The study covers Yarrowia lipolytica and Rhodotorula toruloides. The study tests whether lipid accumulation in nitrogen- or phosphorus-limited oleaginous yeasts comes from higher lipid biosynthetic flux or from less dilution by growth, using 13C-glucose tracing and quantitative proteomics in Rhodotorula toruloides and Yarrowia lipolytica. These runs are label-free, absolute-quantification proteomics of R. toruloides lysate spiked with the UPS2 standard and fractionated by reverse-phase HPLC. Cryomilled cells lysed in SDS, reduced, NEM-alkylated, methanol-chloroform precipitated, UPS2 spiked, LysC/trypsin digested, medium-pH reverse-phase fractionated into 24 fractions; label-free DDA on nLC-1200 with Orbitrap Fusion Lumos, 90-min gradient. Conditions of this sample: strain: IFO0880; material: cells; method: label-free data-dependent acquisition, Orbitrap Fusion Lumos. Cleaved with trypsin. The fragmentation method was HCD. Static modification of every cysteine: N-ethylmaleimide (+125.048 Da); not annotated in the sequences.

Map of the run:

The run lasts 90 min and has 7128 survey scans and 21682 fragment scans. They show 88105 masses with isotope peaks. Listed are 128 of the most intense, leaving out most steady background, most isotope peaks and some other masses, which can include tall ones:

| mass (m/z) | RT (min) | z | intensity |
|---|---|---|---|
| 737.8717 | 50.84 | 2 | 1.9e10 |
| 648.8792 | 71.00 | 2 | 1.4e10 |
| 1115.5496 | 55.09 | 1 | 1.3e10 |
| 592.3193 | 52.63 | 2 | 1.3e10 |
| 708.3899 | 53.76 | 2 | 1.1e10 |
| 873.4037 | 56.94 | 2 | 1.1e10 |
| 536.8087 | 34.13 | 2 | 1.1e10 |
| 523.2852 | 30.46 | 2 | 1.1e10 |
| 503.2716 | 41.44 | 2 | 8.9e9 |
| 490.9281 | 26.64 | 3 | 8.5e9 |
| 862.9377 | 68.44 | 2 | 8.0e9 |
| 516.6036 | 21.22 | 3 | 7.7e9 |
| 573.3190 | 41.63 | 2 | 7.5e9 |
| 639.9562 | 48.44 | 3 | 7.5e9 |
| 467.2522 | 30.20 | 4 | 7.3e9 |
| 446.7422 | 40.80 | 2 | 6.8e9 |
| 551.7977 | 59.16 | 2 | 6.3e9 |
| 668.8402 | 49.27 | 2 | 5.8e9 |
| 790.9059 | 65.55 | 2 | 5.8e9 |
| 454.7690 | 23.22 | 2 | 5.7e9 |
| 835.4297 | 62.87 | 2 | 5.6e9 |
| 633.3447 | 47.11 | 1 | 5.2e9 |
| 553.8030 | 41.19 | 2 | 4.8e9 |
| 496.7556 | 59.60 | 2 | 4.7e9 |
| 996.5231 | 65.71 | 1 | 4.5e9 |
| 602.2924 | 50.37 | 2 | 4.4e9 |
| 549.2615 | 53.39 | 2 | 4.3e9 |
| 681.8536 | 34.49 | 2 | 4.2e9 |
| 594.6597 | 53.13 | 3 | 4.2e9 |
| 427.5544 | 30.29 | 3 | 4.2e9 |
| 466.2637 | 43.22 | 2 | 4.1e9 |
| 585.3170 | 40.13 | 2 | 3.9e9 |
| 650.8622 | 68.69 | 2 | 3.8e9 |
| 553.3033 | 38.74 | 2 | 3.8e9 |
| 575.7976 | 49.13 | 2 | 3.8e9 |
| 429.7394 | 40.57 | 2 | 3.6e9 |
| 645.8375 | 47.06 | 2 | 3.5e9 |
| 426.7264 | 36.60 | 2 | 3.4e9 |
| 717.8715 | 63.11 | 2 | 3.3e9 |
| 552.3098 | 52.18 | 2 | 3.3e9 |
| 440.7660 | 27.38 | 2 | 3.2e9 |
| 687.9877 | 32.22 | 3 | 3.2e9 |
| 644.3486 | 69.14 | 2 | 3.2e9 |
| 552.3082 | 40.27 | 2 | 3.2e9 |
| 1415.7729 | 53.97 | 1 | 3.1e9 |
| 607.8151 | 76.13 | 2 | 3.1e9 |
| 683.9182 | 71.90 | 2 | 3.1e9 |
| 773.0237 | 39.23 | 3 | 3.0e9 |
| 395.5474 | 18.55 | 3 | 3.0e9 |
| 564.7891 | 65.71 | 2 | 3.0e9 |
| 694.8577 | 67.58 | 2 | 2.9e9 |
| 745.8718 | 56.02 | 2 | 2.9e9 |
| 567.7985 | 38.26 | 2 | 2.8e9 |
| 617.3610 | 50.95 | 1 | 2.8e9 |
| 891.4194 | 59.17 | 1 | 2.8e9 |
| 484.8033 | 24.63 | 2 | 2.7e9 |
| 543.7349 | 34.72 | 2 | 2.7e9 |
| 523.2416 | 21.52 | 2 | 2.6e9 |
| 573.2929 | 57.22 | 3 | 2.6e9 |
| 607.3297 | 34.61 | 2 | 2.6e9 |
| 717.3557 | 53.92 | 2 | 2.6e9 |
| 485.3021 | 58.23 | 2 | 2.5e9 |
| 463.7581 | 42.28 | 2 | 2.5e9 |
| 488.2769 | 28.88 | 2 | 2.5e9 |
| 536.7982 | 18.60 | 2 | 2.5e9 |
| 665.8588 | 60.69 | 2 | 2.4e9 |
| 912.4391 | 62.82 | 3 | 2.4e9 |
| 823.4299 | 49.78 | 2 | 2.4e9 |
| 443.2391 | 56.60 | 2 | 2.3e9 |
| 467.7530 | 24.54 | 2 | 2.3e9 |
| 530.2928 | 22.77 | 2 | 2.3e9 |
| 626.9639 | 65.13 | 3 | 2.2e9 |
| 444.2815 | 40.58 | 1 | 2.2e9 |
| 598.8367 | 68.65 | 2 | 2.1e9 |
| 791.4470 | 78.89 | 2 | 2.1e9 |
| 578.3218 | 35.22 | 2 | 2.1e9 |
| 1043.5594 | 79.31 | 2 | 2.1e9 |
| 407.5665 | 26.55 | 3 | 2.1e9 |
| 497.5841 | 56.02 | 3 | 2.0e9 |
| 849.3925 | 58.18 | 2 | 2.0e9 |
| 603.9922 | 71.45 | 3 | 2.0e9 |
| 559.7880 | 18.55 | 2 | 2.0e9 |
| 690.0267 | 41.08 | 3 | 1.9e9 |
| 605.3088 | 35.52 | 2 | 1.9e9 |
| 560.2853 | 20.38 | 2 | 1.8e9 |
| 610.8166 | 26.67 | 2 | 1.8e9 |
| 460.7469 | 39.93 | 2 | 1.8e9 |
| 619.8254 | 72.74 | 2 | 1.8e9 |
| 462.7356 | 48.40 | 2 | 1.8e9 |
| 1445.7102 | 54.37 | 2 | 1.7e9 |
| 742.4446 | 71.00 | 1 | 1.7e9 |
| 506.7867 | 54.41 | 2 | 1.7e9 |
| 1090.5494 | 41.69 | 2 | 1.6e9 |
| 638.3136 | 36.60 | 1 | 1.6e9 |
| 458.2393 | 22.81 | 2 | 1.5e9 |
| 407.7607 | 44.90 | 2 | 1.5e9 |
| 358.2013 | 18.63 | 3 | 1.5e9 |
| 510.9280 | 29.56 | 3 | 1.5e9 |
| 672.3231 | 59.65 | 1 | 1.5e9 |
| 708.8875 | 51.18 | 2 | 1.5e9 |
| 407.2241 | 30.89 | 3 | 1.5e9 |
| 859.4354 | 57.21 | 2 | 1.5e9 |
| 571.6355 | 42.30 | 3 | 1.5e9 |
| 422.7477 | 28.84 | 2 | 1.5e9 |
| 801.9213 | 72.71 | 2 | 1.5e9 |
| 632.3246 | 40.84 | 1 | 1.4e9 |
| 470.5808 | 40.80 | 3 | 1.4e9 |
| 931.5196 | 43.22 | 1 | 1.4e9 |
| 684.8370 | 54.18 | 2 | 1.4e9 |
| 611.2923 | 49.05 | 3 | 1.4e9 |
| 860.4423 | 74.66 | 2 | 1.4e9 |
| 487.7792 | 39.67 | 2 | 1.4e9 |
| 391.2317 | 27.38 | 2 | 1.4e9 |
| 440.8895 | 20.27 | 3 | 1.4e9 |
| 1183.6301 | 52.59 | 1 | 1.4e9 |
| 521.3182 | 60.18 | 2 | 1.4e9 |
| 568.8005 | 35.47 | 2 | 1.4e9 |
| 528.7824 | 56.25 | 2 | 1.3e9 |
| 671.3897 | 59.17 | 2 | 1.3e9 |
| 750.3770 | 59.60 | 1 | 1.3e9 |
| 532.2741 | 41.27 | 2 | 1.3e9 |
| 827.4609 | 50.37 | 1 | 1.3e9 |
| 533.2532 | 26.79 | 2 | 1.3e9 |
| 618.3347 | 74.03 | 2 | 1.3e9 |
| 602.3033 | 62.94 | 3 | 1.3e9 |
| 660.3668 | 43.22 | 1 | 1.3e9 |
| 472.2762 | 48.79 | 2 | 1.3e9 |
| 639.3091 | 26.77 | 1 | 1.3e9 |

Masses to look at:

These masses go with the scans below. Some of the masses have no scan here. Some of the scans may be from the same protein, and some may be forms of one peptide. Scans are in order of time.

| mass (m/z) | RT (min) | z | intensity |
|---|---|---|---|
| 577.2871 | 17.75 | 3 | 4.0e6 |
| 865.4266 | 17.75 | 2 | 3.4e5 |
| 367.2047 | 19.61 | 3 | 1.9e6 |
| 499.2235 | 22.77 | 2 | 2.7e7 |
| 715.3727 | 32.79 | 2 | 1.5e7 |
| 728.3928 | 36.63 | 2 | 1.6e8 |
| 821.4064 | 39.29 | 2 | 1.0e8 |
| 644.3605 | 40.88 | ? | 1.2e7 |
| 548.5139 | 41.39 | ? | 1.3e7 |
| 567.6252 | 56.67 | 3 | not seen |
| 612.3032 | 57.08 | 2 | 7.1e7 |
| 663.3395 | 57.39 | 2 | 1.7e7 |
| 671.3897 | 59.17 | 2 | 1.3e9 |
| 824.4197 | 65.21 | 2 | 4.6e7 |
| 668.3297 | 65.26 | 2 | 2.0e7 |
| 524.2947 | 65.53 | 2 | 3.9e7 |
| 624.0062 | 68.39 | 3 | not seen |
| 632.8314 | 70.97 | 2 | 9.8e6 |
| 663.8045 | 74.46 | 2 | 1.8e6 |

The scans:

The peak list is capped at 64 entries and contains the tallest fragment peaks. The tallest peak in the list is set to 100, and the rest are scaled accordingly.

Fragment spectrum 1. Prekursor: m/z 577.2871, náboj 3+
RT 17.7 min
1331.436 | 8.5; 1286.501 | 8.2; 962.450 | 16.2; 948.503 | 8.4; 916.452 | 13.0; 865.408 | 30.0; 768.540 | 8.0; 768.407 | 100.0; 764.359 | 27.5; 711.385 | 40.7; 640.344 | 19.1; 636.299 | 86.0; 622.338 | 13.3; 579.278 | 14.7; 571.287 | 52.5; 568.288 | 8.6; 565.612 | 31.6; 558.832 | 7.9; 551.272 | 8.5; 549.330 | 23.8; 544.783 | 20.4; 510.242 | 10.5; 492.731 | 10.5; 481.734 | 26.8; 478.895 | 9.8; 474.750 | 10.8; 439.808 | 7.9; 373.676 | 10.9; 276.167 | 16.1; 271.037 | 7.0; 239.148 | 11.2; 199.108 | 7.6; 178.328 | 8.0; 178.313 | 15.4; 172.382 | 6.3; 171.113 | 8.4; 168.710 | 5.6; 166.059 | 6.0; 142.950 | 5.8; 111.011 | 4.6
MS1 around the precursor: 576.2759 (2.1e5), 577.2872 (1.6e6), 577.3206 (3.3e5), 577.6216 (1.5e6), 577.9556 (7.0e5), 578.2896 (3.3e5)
Interpretation: VRPDATAGPTQGSSETR
Conf.: 99%
Source protein: Zn(2)-C6 fungal-type domain-containing protein (AAT19DRAFT_13257, A0A2T0AE02)
Identified fragments: 171.113 [internal-PT-CO], 199.108 [internal-PT], 239.148 [b2-NH3], 276.167 [y2], 373.676 [y7-H2O++], 474.750 [b10-H2O++], 481.734 [y9++], 510.242 [y10++], 571.287 [precursor-H2O+++], 579.278 [y5], 622.338 [b6-H2O], 636.299 [y6], 640.344 [b6], 711.385 [b7], 764.359 [y7], 768.407 [b8], 865.408 [y8], 948.503 [b10-H2O], 962.450 [y9]

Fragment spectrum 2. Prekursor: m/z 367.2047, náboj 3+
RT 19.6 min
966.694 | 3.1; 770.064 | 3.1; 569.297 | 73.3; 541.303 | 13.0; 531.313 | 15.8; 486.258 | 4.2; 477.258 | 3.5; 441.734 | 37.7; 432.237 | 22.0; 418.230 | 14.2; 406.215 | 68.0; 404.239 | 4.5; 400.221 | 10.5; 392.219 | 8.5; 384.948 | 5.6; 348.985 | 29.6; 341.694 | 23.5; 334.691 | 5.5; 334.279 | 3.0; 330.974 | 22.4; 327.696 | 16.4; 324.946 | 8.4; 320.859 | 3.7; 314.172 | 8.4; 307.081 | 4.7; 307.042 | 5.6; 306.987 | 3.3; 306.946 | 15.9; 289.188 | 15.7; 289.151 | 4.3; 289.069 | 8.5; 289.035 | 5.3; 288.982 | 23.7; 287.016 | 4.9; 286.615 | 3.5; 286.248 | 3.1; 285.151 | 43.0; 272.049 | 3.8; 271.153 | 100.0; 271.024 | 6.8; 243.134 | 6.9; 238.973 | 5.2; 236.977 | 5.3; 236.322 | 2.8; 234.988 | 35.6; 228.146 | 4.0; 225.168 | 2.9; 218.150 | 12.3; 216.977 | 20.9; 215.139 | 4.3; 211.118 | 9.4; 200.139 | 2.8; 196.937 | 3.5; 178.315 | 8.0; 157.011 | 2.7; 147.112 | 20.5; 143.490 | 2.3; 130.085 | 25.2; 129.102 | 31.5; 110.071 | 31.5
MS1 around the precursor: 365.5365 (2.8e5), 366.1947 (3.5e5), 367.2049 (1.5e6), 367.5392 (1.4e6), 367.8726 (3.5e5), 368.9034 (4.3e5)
Interpretation: ARFGHLEAAK
Conf.: 99%
Source protein: FGENESH: predicted gene_11.27 protein (FGENESH: predicted gene_11.27, A0A0K3CMG8)
Identified fragments: 110.071 [H immonium], 129.102 [y1-H2O], 130.085 [y1-NH3], 147.112 [y1], 200.139 [y2-H2O], 211.118 [b2-NH3], 215.139 [internal-LE-CO], 218.150 [y2], 228.146 [b2], 243.134 [internal-LE], 285.151 [b5++], 289.188 [y3], 314.172 [internal-LEA], 334.691 [y6++], 341.694 [b6++], 400.221 [y4-H2O], 404.239 [a4], 406.215 [b7++], 418.230 [y4], 432.237 [b4], 441.734 [b8++], 477.258 [b9++], 531.313 [y5], 541.303 [a5], 569.297 [b5]

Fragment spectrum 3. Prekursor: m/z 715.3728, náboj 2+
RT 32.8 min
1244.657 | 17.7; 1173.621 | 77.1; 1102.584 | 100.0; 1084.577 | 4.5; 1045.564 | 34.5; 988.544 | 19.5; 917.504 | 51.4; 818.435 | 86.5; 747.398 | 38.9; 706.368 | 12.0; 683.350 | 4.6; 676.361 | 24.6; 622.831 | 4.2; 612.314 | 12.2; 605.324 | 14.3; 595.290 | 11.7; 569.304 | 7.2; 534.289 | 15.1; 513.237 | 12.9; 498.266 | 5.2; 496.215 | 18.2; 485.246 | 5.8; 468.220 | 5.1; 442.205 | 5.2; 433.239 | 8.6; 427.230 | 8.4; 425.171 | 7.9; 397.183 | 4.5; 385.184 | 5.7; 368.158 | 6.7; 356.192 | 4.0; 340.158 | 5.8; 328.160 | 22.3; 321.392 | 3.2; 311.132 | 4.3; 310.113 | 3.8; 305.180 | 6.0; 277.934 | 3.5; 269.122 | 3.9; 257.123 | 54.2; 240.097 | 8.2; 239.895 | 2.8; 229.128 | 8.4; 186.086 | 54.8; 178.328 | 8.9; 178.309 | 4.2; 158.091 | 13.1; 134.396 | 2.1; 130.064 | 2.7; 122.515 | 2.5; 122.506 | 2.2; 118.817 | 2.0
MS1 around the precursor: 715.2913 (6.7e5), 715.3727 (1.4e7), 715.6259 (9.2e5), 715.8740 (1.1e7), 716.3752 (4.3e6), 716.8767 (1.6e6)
Interpretation: NAAAGGAVAAAATGAASK
Conf.: 99%
Source protein: Uncharacterized protein (FGENESH: predicted gene_2.516, A0A0K3CE73)
Identified fragments: 158.091 [a2], 186.086 [b2], 229.128 [a3], 240.097 [b3-NH3], 257.123 [b3], 305.180 [y3], 311.132 [b4-NH3], 328.160 [b4], 368.158 [b5-NH3], 385.184 [b5], 425.171 [b6-NH3], 433.239 [y5], 442.205 [b6], 485.246 [a7], 496.215 [b7-NH3], 513.237 [b7], 534.289 [y6], 595.290 [b8-NH3], 605.324 [y7], 612.314 [b8], 622.831 [y16++], 676.361 [y8], 683.350 [b9], 706.368 [precursor-H2O++], 747.398 [y9], 818.435 [y10], 917.504 [y11], 988.544 [y12], 1045.564 [y13], 1084.577 [y14-H2O], 1102.584 [y14], 1173.621 [y15], 1244.657 [y16]

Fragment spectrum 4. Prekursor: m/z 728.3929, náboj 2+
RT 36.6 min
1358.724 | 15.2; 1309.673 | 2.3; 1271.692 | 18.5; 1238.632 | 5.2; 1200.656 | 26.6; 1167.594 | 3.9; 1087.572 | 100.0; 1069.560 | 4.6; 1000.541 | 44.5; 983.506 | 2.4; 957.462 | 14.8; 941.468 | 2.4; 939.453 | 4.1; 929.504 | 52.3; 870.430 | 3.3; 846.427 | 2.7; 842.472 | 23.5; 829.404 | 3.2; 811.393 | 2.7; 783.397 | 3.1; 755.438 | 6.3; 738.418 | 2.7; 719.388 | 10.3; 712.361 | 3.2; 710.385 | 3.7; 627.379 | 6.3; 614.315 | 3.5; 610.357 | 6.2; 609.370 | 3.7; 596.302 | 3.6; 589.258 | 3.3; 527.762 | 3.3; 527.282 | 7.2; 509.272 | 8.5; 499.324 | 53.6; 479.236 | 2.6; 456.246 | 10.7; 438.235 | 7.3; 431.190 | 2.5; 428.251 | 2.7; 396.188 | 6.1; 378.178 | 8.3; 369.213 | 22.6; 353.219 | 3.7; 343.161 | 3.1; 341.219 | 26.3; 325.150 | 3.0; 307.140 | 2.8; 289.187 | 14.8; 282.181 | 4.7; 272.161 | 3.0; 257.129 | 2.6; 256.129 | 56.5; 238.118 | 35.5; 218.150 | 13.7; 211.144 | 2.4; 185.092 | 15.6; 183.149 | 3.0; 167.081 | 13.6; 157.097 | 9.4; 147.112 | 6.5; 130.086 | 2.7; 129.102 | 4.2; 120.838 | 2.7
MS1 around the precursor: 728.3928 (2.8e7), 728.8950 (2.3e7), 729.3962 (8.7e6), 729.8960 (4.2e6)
Interpretation: PSALSASSQQPLAAK
Conf.: 90%
Runners-up: PSALSASSQQPIAAK (10%)
Source protein: RHTO0S04e09208g1_1 (RHTO0S_04e09208g, A0A061ARI3)
Identified fragments, assuming the first: 129.102 [y1-H2O], 130.086 [y1-NH3], 147.112 [y1], 157.097 [a2], 167.081 [b2-H2O], 183.149 [internal-PL-CO], 185.092 [b2], 211.144 [internal-PL], 218.150 [y2], 238.118 [b3-H2O], 256.129 [b3], 272.161 [y3-NH3], 282.181 [internal-PLA], 289.187 [y3], 341.219 [a4], 353.219 [internal-PLAA], 369.213 [b4], 428.251 [a5], 431.190 [internal-SSQQ], 438.235 [b5-H2O], 456.246 [b5], 499.324 [y5], 509.272 [b6-H2O], 527.282 [b6], 596.302 [b7-H2O], 610.357 [y6-NH3], 614.315 [b7], 627.379 [y6], 719.388 [precursor-H2O++], 738.418 [y7-NH3], 755.438 [y7], 811.393 [b9-H2O], 829.404 [b9], 842.472 [y8], 929.504 [y9], 939.453 [b10-H2O], 957.462 [b10], 983.506 [y10-NH3], 1000.541 [y10], 1069.560 [y11-H2O], 1087.572 [y11], 1167.594 [b12], 1200.656 [y12], 1238.632 [b13], 1271.692 [y13], 1309.673 [b14], 1358.724 [y14]

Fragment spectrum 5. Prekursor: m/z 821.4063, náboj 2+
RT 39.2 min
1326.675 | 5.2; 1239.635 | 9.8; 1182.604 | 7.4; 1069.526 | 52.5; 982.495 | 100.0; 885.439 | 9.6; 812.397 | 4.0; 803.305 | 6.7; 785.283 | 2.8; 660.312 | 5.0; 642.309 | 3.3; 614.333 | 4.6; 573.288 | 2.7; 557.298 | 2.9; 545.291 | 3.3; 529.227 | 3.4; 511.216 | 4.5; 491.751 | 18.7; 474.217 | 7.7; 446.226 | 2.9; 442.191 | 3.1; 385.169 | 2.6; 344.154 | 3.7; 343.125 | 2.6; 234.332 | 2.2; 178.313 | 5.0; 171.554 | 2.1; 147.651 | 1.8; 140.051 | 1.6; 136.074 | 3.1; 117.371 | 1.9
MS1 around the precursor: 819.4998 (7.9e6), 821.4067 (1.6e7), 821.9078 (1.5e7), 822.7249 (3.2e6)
Interpretation: VDTSGLSPPSSGPSPTR
Conf.: 99%
Source protein: histone acetyltransferase (AAT19DRAFT_11170, A0A2S9ZXG8)
Identified fragments: 385.169 [b4-H2O], 442.191 [b5-H2O], 491.751 [y10++], 545.291 [a6], 557.298 [y5], 573.288 [b6], 614.333 [y6], 642.309 [b7-H2O], 660.312 [b7], 812.397 [precursor-H2O++], 885.439 [y9], 982.495 [y10], 1069.526 [y11], 1182.604 [y12], 1239.635 [y13], 1326.675 [y14]

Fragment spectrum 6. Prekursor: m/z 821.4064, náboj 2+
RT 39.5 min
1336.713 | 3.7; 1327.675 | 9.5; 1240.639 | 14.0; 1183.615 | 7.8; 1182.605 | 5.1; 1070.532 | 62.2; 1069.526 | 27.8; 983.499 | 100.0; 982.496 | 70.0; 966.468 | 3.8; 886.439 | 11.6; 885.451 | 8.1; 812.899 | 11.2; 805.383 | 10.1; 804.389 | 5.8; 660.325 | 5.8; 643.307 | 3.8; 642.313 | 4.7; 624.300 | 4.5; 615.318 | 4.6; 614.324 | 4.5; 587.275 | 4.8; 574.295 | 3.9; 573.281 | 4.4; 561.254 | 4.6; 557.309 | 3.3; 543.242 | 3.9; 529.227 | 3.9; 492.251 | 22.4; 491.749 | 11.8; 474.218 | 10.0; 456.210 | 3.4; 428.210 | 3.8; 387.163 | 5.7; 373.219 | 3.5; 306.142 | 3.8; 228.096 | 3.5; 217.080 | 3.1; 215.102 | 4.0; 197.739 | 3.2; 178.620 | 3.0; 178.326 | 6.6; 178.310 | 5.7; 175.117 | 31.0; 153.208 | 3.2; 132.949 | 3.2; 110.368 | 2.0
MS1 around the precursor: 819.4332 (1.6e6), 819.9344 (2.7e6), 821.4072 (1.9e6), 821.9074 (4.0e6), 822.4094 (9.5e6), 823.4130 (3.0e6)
Same precursor as scan 5 and at about the same time. The peaks in common include that scan's b7, y5, y6, y9, y10, y10++, y11 and y12.
Interpretation: VDTSGLSPPSSGPSPTR
Conf.: 99%
Source protein: histone acetyltransferase (AAT19DRAFT_11170, A0A2S9ZXG8)
Identified fragments: 175.117 [y1], 215.102 [b2], 373.219 [y3], 491.749 [y10++], 557.309 [y5], 573.281 [b6], 614.324 [y6], 642.313 [b7-H2O], 660.325 [b7], 812.899 [precursor-NH3++], 885.451 [y9], 982.496 [y10], 1069.526 [y11], 1182.605 [y12]

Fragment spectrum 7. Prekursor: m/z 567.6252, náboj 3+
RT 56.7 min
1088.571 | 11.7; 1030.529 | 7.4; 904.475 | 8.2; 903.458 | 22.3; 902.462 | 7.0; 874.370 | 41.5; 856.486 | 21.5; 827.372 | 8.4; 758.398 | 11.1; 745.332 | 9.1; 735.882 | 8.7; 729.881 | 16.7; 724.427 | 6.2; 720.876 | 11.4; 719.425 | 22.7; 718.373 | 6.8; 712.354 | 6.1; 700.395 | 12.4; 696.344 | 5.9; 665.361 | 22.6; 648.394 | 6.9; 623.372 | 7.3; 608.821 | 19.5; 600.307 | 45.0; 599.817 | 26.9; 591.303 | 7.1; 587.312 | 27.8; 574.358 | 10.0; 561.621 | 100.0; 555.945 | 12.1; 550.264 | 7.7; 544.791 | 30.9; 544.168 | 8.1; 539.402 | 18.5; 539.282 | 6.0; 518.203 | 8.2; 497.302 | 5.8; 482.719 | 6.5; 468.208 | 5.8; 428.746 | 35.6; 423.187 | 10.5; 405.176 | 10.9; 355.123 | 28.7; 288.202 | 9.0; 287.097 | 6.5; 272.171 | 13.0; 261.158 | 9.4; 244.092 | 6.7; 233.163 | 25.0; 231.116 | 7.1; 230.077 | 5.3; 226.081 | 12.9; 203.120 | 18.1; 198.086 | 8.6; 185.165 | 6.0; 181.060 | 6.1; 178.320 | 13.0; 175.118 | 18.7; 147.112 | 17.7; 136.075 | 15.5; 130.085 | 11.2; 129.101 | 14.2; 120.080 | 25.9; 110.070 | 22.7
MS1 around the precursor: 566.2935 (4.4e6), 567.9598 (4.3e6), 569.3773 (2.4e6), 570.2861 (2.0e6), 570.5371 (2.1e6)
Interpretation: QNELQTMHATLSSLK
Conf.: 99%
Source protein: BY PROTMAP: gi|472585658|gb|EMS23209.1| Ras GTPase-activating protein [Rhodosporidium toruloides NP11] gi|647400654|emb|CDR46321.1| RHTO0S12e02960g1_1 [Rhodosporidium toruloides] (FGENESH: predicted gene_14.141, A0A0K3CQH9)
Identified fragments: 110.070 [H immonium], 129.101 [y1-H2O], 130.085 [y1-NH3], 147.112 [y1], 226.081 [b2-NH3], 244.092 [internal-NE], 355.123 [b3-NH3], 428.746 [y8++], 468.208 [b4-NH3], 482.719 [b8-H2O++], 544.791 [y10++], 561.621 [precursor-H2O+++], 599.817 [y11-H2O++], 600.307 [y11-NH3++], 608.821 [y11++], 648.394 [y6], 665.361 [y12++], 719.425 [y7], 720.876 [y13-H2O++], 729.881 [y13++], 827.372 [b7-H2O], 856.486 [y8], 1088.571 [y10]

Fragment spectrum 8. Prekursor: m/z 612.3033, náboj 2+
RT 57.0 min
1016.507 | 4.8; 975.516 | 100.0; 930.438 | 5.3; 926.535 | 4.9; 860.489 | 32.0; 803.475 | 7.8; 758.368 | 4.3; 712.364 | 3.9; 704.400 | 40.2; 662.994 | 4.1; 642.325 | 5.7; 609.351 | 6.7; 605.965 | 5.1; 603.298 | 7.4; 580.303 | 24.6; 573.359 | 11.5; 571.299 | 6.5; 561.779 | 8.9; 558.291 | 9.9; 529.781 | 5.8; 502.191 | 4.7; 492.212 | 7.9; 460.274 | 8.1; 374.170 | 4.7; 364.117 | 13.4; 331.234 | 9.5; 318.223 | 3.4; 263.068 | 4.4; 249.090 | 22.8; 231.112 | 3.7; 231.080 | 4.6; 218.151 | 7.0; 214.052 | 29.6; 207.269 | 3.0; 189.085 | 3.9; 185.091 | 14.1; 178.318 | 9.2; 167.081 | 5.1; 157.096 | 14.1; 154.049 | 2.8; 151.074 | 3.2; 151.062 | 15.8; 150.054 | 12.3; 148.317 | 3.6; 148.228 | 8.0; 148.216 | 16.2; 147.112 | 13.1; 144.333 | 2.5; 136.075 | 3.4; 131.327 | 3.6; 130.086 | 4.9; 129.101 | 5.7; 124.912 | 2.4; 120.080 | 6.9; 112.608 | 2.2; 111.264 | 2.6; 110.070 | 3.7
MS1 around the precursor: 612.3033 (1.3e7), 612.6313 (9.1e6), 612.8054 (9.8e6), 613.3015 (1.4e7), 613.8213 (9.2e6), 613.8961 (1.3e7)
Interpretation: TM(ox)DGVMLELAK
Conf.: 50%
Runners-up: TM(ox)DGVMIELAK (50%)
Source protein: RHTO0S04e09208g1_1 (RHTO0S_04e09208g, A0A061ARI3)
Identified fragments, assuming the first: 129.101 [y1-H2O], 130.086 [y1-NH3], 147.112 [y1], 157.096 [internal-GV], 185.091 [b2-CH4SO], 218.151 [y2], 231.080 [b2-H2O], 249.090 [b2], 263.068 [internal-M(ox)D], 331.234 [y3], 364.117 [b3], 460.274 [y4], 502.191 [b5-H2O], 529.781 [y10-CH4SO++], 561.779 [y10++], 573.359 [y5], 580.303 [precursor-CH4SO++], 603.298 [precursor-H2O++], 704.400 [y6], 803.475 [y7], 860.489 [y8], 975.516 [y9]

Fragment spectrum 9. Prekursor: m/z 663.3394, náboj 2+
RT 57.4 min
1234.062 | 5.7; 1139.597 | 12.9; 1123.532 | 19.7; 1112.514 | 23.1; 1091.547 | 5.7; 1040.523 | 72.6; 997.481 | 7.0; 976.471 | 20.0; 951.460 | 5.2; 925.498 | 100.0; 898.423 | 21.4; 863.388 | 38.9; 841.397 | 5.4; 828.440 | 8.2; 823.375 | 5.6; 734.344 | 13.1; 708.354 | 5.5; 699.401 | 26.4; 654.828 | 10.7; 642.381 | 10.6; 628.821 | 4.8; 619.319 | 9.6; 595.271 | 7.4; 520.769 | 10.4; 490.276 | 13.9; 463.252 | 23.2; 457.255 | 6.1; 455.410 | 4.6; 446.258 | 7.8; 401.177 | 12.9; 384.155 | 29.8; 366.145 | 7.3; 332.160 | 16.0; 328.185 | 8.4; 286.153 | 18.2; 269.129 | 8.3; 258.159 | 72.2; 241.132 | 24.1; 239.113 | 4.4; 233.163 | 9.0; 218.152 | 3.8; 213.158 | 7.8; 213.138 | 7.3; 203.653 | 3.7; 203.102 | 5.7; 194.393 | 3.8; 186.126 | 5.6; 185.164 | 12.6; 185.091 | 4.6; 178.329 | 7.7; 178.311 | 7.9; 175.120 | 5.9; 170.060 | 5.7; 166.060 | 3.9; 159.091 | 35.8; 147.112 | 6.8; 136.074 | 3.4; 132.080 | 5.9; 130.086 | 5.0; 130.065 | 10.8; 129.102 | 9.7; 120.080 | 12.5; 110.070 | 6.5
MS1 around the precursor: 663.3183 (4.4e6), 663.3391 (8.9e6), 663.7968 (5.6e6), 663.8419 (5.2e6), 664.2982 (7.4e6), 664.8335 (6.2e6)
Interpretation: WVDPEGPVDIAK
Conf.: 99%
Source protein: Transcription initiation factor TFIID subunit 2 (FGENESH: predicted gene_8.52, A0A0K3CME8)
Identified fragments: 129.102 [y1-H2O], 130.086 [y1-NH3], 147.112 [y1], 159.091 [W immonium], 218.152 [y2], 258.159 [a2], 286.153 [b2], 328.185 [internal-VDI], 401.177 [b3], 446.258 [y4], 463.252 [y9++], 520.769 [y10++], 595.271 [internal-PEGPVD], 642.381 [y6], 654.828 [precursor-NH3++], 699.401 [y7], 828.440 [y8], 925.498 [y9], 1040.523 [y10], 1139.597 [y11]

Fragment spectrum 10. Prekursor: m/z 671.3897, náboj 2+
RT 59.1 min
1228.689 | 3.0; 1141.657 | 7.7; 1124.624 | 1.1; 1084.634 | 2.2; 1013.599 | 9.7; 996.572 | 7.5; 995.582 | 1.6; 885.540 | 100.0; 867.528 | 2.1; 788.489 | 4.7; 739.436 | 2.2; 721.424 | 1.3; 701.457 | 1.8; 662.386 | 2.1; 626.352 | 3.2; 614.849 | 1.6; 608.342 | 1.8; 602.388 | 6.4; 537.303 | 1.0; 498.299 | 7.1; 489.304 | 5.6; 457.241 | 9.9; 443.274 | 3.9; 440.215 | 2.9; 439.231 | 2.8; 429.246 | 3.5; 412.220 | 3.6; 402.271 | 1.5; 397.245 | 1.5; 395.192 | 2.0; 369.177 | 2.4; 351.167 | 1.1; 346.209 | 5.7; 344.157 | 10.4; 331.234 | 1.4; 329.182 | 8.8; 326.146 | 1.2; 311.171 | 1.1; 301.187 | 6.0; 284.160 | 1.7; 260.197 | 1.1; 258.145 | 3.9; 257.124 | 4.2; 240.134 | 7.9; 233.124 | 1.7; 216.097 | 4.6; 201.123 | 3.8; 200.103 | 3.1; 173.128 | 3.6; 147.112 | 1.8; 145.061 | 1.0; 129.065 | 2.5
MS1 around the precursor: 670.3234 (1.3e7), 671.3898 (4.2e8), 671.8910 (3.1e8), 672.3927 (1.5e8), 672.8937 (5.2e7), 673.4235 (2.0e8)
Interpretation: LSGAQPSVLSAALK
Conf.: 99%
Source protein: RHTO0S04e09208g1_1 (RHTO0S_04e09208g, A0A061ARI3)
Identified fragments: 129.065 [internal-GA], 145.061 [internal-SG], 147.112 [y1], 173.128 [a2], 200.103 [internal-AQ], 201.123 [b2], 216.097 [internal-SGA], 240.134 [b3-H2O], 257.124 [internal-GAQ], 258.145 [b3], 260.197 [y2], 284.160 [internal-PSV], 301.187 [a4], 311.171 [b4-H2O], 329.182 [b4], 331.234 [y3], 344.157 [internal-SGAQ], 397.245 [internal-PSVL], 402.271 [y4], 412.220 [internal-QPSV], 429.246 [a5], 439.231 [b5-H2O], 440.215 [b5-NH3], 443.274 [y9++], 457.241 [b5], 489.304 [y5], 498.299 [y10-H2O++], 602.388 [y6], 614.849 [y13++], 662.386 [precursor-H2O++], 701.457 [y7], 788.489 [y8], 867.528 [y9-H2O], 885.540 [y9], 995.582 [y10-H2O], 996.572 [y10-NH3], 1013.599 [y10], 1084.634 [y11], 1124.624 [y12-NH3], 1141.657 [y12], 1228.689 [y13]

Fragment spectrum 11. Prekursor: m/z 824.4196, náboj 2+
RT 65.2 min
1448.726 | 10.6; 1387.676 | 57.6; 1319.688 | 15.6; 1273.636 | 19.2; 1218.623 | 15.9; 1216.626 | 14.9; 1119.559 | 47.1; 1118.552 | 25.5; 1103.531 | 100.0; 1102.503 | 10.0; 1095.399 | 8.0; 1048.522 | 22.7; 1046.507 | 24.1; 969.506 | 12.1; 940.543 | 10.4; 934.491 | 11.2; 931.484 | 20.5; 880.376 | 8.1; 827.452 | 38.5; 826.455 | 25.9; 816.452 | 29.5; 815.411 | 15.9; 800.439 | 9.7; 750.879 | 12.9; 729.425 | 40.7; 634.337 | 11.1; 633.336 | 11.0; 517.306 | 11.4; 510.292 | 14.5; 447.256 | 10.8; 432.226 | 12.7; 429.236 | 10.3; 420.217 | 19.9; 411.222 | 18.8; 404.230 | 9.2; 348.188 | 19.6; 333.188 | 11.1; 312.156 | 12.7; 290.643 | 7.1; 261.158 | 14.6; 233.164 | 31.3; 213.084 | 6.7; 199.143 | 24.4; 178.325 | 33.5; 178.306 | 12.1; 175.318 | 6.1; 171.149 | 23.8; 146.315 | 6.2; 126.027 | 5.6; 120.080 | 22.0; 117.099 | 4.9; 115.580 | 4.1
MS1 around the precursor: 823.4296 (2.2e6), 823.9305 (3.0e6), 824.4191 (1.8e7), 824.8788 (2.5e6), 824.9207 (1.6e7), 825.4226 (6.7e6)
Interpretation: FLGGGLGDDSPVLSSAR
Conf.: 99%
Source protein: BY PROTMAP: gi|472587782|gb|EMS25278.1| zinc finger, C2H2-type domain containing protein [Rhodosporidium toruloides NP11] gi|647398842|emb|CDR43076.1| RHTO0S07e07910g1_1 [Rhodosporidium toruloides] (FGENESH: predicted gene_7.259, A0A0K3CGE0)
Identified fragments: 120.080 [F immonium], 233.164 [a2], 261.158 [b2], 333.188 [y3], 404.230 [a5], 420.217 [y4], 432.226 [b5], 729.425 [y7], 750.879 [y16++], 815.411 [precursor-H2O++], 816.452 [y8], 931.484 [y9], 1046.507 [y10], 1103.531 [y11], 1216.626 [y12], 1273.636 [y13], 1387.676 [y15]

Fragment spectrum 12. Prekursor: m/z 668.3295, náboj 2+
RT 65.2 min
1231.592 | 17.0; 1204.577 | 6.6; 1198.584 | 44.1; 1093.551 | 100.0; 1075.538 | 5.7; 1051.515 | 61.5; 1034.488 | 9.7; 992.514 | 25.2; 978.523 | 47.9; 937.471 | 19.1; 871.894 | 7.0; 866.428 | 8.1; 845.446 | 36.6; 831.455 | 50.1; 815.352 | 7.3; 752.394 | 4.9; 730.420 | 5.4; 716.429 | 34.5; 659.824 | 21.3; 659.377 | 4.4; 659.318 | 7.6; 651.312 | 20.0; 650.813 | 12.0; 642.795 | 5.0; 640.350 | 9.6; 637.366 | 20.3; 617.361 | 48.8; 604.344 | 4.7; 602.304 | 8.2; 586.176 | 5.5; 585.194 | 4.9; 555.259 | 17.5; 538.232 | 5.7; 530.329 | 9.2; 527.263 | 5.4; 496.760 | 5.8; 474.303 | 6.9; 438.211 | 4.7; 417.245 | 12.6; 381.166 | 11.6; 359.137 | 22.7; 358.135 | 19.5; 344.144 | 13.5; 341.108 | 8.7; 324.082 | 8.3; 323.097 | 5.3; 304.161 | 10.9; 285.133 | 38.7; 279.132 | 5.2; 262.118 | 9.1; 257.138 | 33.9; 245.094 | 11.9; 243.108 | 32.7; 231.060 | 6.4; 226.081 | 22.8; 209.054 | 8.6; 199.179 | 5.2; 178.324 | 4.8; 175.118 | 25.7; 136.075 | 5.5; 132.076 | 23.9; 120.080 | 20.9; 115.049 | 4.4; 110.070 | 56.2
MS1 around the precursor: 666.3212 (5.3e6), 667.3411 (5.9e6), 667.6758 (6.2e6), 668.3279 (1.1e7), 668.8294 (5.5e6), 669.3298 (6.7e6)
Interpretation: NQDFDVSLLER
Conf.: 99%
Source protein: FGENESH: predicted gene_8.76 protein (FGENESH: predicted gene_8.76, A0A0K3CIQ4)
Identified fragments: 120.080 [F immonium], 175.118 [y1], 226.081 [b2-NH3], 243.108 [b2], 304.161 [y2], 341.108 [b3-NH3], 358.135 [b3], 417.245 [y3], 530.329 [y4], 602.304 [y10-H2O++], 617.361 [y5], 659.318 [precursor-H2O++], 716.429 [y6], 831.455 [y7], 978.523 [y8], 1075.538 [y9-H2O], 1093.551 [y9], 1204.577 [y10-NH3]

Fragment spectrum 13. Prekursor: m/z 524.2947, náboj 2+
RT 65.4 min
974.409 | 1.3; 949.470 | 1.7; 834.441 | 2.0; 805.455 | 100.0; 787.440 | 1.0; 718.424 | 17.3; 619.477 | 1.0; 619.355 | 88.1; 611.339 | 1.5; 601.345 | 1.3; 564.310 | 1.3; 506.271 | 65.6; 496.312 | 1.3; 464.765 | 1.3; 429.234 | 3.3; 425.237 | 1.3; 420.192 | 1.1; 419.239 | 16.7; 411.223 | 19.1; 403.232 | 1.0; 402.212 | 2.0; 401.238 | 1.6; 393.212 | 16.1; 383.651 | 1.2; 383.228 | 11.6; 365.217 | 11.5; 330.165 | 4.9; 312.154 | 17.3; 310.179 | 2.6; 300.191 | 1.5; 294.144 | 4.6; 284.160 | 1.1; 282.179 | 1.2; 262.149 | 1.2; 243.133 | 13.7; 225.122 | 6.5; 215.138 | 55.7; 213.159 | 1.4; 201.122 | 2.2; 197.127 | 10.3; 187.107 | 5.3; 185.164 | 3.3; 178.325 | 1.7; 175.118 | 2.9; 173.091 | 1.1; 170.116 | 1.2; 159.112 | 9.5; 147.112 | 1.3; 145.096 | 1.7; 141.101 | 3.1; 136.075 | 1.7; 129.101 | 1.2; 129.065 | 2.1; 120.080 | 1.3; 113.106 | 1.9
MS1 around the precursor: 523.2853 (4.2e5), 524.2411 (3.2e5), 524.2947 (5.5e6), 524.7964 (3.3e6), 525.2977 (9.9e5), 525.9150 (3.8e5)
Interpretation: EISVISPFR
Conf.: 99%
Source protein: FGENESH: predicted gene_8.76 protein (FGENESH: predicted gene_8.76, A0A0K3CIQ4)
Identified fragments: 120.080 [F immonium], 159.112 [internal-SV-CO], 175.118 [y1], 185.164 [internal-VI-CO], 187.107 [internal-SV], 201.122 [internal-IS], 213.159 [internal-VI], 215.138 [a2], 225.122 [b2-H2O], 243.133 [b2], 282.179 [internal-ISV-H2O], 300.191 [internal-ISV], 310.179 [y5++], 312.154 [b3-H2O], 330.165 [b3], 401.238 [a4], 402.212 [y3-NH3], 403.232 [y7++], 411.223 [b4-H2O], 419.239 [y3], 429.234 [b4], 506.271 [y4], 601.345 [y5-H2O], 611.339 [b6-H2O], 619.355 [y5], 718.424 [y6], 787.440 [y7-H2O], 805.455 [y7]

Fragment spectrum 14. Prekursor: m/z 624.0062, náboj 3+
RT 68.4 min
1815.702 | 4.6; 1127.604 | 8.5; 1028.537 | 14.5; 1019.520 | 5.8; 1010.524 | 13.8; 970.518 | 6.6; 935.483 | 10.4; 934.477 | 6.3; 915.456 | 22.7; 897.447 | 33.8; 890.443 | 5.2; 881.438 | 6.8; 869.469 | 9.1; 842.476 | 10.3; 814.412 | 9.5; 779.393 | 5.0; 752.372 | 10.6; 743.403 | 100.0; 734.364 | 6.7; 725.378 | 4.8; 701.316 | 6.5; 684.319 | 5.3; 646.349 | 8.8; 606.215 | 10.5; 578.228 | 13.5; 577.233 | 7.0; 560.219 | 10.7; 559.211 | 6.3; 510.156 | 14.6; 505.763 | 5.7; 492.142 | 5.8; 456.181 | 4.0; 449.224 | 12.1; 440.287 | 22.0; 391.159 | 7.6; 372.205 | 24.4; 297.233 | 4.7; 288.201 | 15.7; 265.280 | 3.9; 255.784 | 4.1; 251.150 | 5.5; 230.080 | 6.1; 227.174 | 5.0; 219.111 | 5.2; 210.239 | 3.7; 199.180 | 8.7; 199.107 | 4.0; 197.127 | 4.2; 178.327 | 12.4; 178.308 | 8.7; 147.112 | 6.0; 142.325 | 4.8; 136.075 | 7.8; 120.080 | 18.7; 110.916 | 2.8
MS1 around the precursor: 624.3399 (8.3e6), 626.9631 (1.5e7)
Interpretation: IHGYTELTIVPTAADLR
Conf.: 99%
Source protein: Transcription initiation factor TFIID subunit 2 (FGENESH: predicted gene_8.52, A0A0K3CME8)
Identified fragments: 136.075 [Y immonium], 197.127 [internal-VP], 199.107 [internal-PT], 251.150 [b2], 288.201 [y2], 372.205 [y7++], 449.224 [b8-H2O++], 505.763 [b9-H2O++], 646.349 [y6], 701.316 [b6], 725.378 [b14-H2O++], 743.403 [y7], 814.412 [b7], 842.476 [y8], 897.447 [b8-H2O], 915.456 [b8], 1010.524 [b9-H2O], 1028.537 [b9], 1127.604 [b10]

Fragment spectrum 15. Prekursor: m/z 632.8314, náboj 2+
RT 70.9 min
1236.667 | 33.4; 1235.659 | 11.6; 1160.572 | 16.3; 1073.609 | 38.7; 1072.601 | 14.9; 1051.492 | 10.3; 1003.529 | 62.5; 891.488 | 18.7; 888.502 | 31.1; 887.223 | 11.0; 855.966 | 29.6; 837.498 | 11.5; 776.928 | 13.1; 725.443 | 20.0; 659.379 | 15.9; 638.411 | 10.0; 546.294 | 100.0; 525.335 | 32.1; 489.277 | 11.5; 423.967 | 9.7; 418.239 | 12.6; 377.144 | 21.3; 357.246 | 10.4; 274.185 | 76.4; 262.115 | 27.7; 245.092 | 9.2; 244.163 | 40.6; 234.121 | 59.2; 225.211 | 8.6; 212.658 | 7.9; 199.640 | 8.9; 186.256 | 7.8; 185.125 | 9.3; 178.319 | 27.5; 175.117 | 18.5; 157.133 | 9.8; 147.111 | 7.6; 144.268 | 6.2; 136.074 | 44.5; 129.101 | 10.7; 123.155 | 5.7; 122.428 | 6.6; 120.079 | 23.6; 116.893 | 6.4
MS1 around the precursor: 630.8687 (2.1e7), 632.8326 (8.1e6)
Interpretation: NFDYSLPALPK
Conf.: 99%
Source protein: histone acetyltransferase (AAT19DRAFT_11170, A0A2S9ZXG8)
Identified fragments: 120.079 [F immonium], 129.101 [y1-H2O], 136.074 [Y immonium], 147.111 [y1], 157.133 [internal-AL-CO], 185.125 [internal-AL], 234.121 [a2], 244.163 [y2], 245.092 [b2-NH3], 262.115 [b2], 357.246 [y3], 377.144 [b3], 525.335 [y5], 638.411 [y6], 725.443 [y7], 888.502 [y8], 1003.529 [y9]

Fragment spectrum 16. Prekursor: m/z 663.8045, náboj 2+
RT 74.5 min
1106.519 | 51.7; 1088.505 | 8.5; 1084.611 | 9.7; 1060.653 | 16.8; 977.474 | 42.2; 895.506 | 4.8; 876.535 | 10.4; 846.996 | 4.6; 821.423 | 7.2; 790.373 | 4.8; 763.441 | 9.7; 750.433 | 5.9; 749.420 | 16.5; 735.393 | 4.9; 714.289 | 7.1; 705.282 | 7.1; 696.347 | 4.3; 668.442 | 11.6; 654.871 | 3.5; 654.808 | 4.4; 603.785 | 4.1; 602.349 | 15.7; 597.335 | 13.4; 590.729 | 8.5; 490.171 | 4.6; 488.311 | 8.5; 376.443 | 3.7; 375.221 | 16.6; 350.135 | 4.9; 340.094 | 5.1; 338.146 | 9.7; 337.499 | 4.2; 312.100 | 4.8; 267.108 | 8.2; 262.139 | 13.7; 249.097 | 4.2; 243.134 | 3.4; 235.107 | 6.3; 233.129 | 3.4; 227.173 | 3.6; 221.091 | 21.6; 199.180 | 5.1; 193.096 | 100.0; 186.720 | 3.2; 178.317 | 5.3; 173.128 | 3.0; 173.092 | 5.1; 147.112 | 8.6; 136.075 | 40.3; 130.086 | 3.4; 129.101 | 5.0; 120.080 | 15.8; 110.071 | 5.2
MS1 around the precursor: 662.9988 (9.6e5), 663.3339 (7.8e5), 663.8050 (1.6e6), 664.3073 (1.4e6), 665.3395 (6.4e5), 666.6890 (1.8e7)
Interpretation: GYECFNILDK
Conf.: 99%
Source protein: Uncharacterized protein (FGENESH: predicted gene_2.516, A0A0K3CE73)
Identified fragments: 120.080 [F immonium], 129.101 [y1-H2O], 130.086 [y1-NH3], 136.075 [Y immonium], 147.112 [y1], 193.096 [a2], 199.180 [internal-IL-CO], 221.091 [b2], 227.173 [internal-IL], 262.139 [y2], 350.135 [b3], 375.221 [y3], 488.311 [y4], 490.171 [internal-CFN], 602.349 [y5], 654.808 [precursor-H2O++], 749.420 [y6], 977.474 [y7], 1088.505 [y8-H2O], 1106.519 [y8]

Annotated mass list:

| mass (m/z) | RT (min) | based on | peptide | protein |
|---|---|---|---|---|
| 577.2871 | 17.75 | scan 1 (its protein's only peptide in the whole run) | VRPDATAGPTQGSSETR | Zn(2)-C6 fungal-type domain-containing protein (A0A2T0AE02) (rests on one peptide) |
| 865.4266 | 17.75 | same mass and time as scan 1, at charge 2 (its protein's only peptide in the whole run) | VRPDATAGPTQGSSETR | Zn(2)-C6 fungal-type domain-containing protein (A0A2T0AE02) (rests on one peptide) |
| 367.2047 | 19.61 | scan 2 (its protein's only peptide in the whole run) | ARFGHLEAAK | FGENESH: predicted gene_11.27 protein (A0A0K3CMG8) (rests on one peptide) |
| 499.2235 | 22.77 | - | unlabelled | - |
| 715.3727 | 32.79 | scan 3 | NAAAGGAVAAAATGAASK | Uncharacterized protein (A0A0K3CE73) |
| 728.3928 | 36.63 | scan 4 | PSALSASSQQPLAAK | RHTO0S04e09208g1_1 (A0A061ARI3) |
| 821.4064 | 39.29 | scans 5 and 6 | VDTSGLSPPSSGPSPTR | histone acetyltransferase (A0A2S9ZXG8) |
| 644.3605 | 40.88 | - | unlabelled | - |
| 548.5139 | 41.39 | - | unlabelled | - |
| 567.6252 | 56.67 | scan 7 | QNELQTMHATLSSLK | BY PROTMAP: gi|472585658|gb|EMS23209.1| Ras GTPase-activating protein [Rhodosporidium toruloides NP11] gi|647400654|emb|CDR46321.1| RHTO0S12e02960g1_1 [Rhodosporidium toruloides] (A0A0K3CQH9) |
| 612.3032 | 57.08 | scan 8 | TM(ox)DGVMLELAK (I or L uncertain) | RHTO0S04e09208g1_1 (A0A061ARI3) |
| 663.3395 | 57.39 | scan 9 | WVDPEGPVDIAK | Transcription initiation factor TFIID subunit 2 (A0A0K3CME8) |
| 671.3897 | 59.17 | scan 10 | LSGAQPSVLSAALK | RHTO0S04e09208g1_1 (A0A061ARI3) |
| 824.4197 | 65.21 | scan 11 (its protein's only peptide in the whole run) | FLGGGLGDDSPVLSSAR | BY PROTMAP: gi|472587782|gb|EMS25278.1| zinc finger, C2H2-type domain containing protein [Rhodosporidium toruloides NP11] gi|647398842|emb|CDR43076.1| RHTO0S07e07910g1_1 [Rhodosporidium toruloides] (A0A0K3CGE0) (rests on one peptide) |
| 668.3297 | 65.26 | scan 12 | NQDFDVSLLER | FGENESH: predicted gene_8.76 protein (A0A0K3CIQ4) |
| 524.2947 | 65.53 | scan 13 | EISVISPFR | FGENESH: predicted gene_8.76 protein (A0A0K3CIQ4) |
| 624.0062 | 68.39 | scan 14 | IHGYTELTIVPTAADLR | Transcription initiation factor TFIID subunit 2 (A0A0K3CME8) |
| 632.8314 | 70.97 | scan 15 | NFDYSLPALPK | histone acetyltransferase (A0A2S9ZXG8) |
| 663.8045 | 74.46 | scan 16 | GYECFNILDK | Uncharacterized protein (A0A0K3CE73) |

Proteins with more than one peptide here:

- Scans 3 and 16: 2 peptides of Uncharacterized protein (FGENESH: predicted gene_2.516, A0A0K3CE73). These scans cover residues 138-155 and 600-609 of its 858 residues.
- Scans 4, 8 and 10: 3 peptides of RHTO0S04e09208g1_1 (RHTO0S_04e09208g, A0A061ARI3). These scans cover residues 45-55, 97-110 and 116-130 of its 262 residues.
- Scans 5, 6 and 15: 2 peptides of histone acetyltransferase (AAT19DRAFT_11170, A0A2S9ZXG8). These scans cover residues 158-174 and 465-475 of its 567 residues.
- Scans 9 and 14: 2 peptides of Transcription initiation factor TFIID subunit 2 (FGENESH: predicted gene_8.52, A0A0K3CME8). These scans cover residues 22-38 and 1596-1607 of its 1904 residues.
- Scans 12 and 13: 2 peptides of FGENESH: predicted gene_8.76 protein (FGENESH: predicted gene_8.76, A0A0K3CIQ4). These scans cover residues 654-664 and 799-807 of its 983 residues.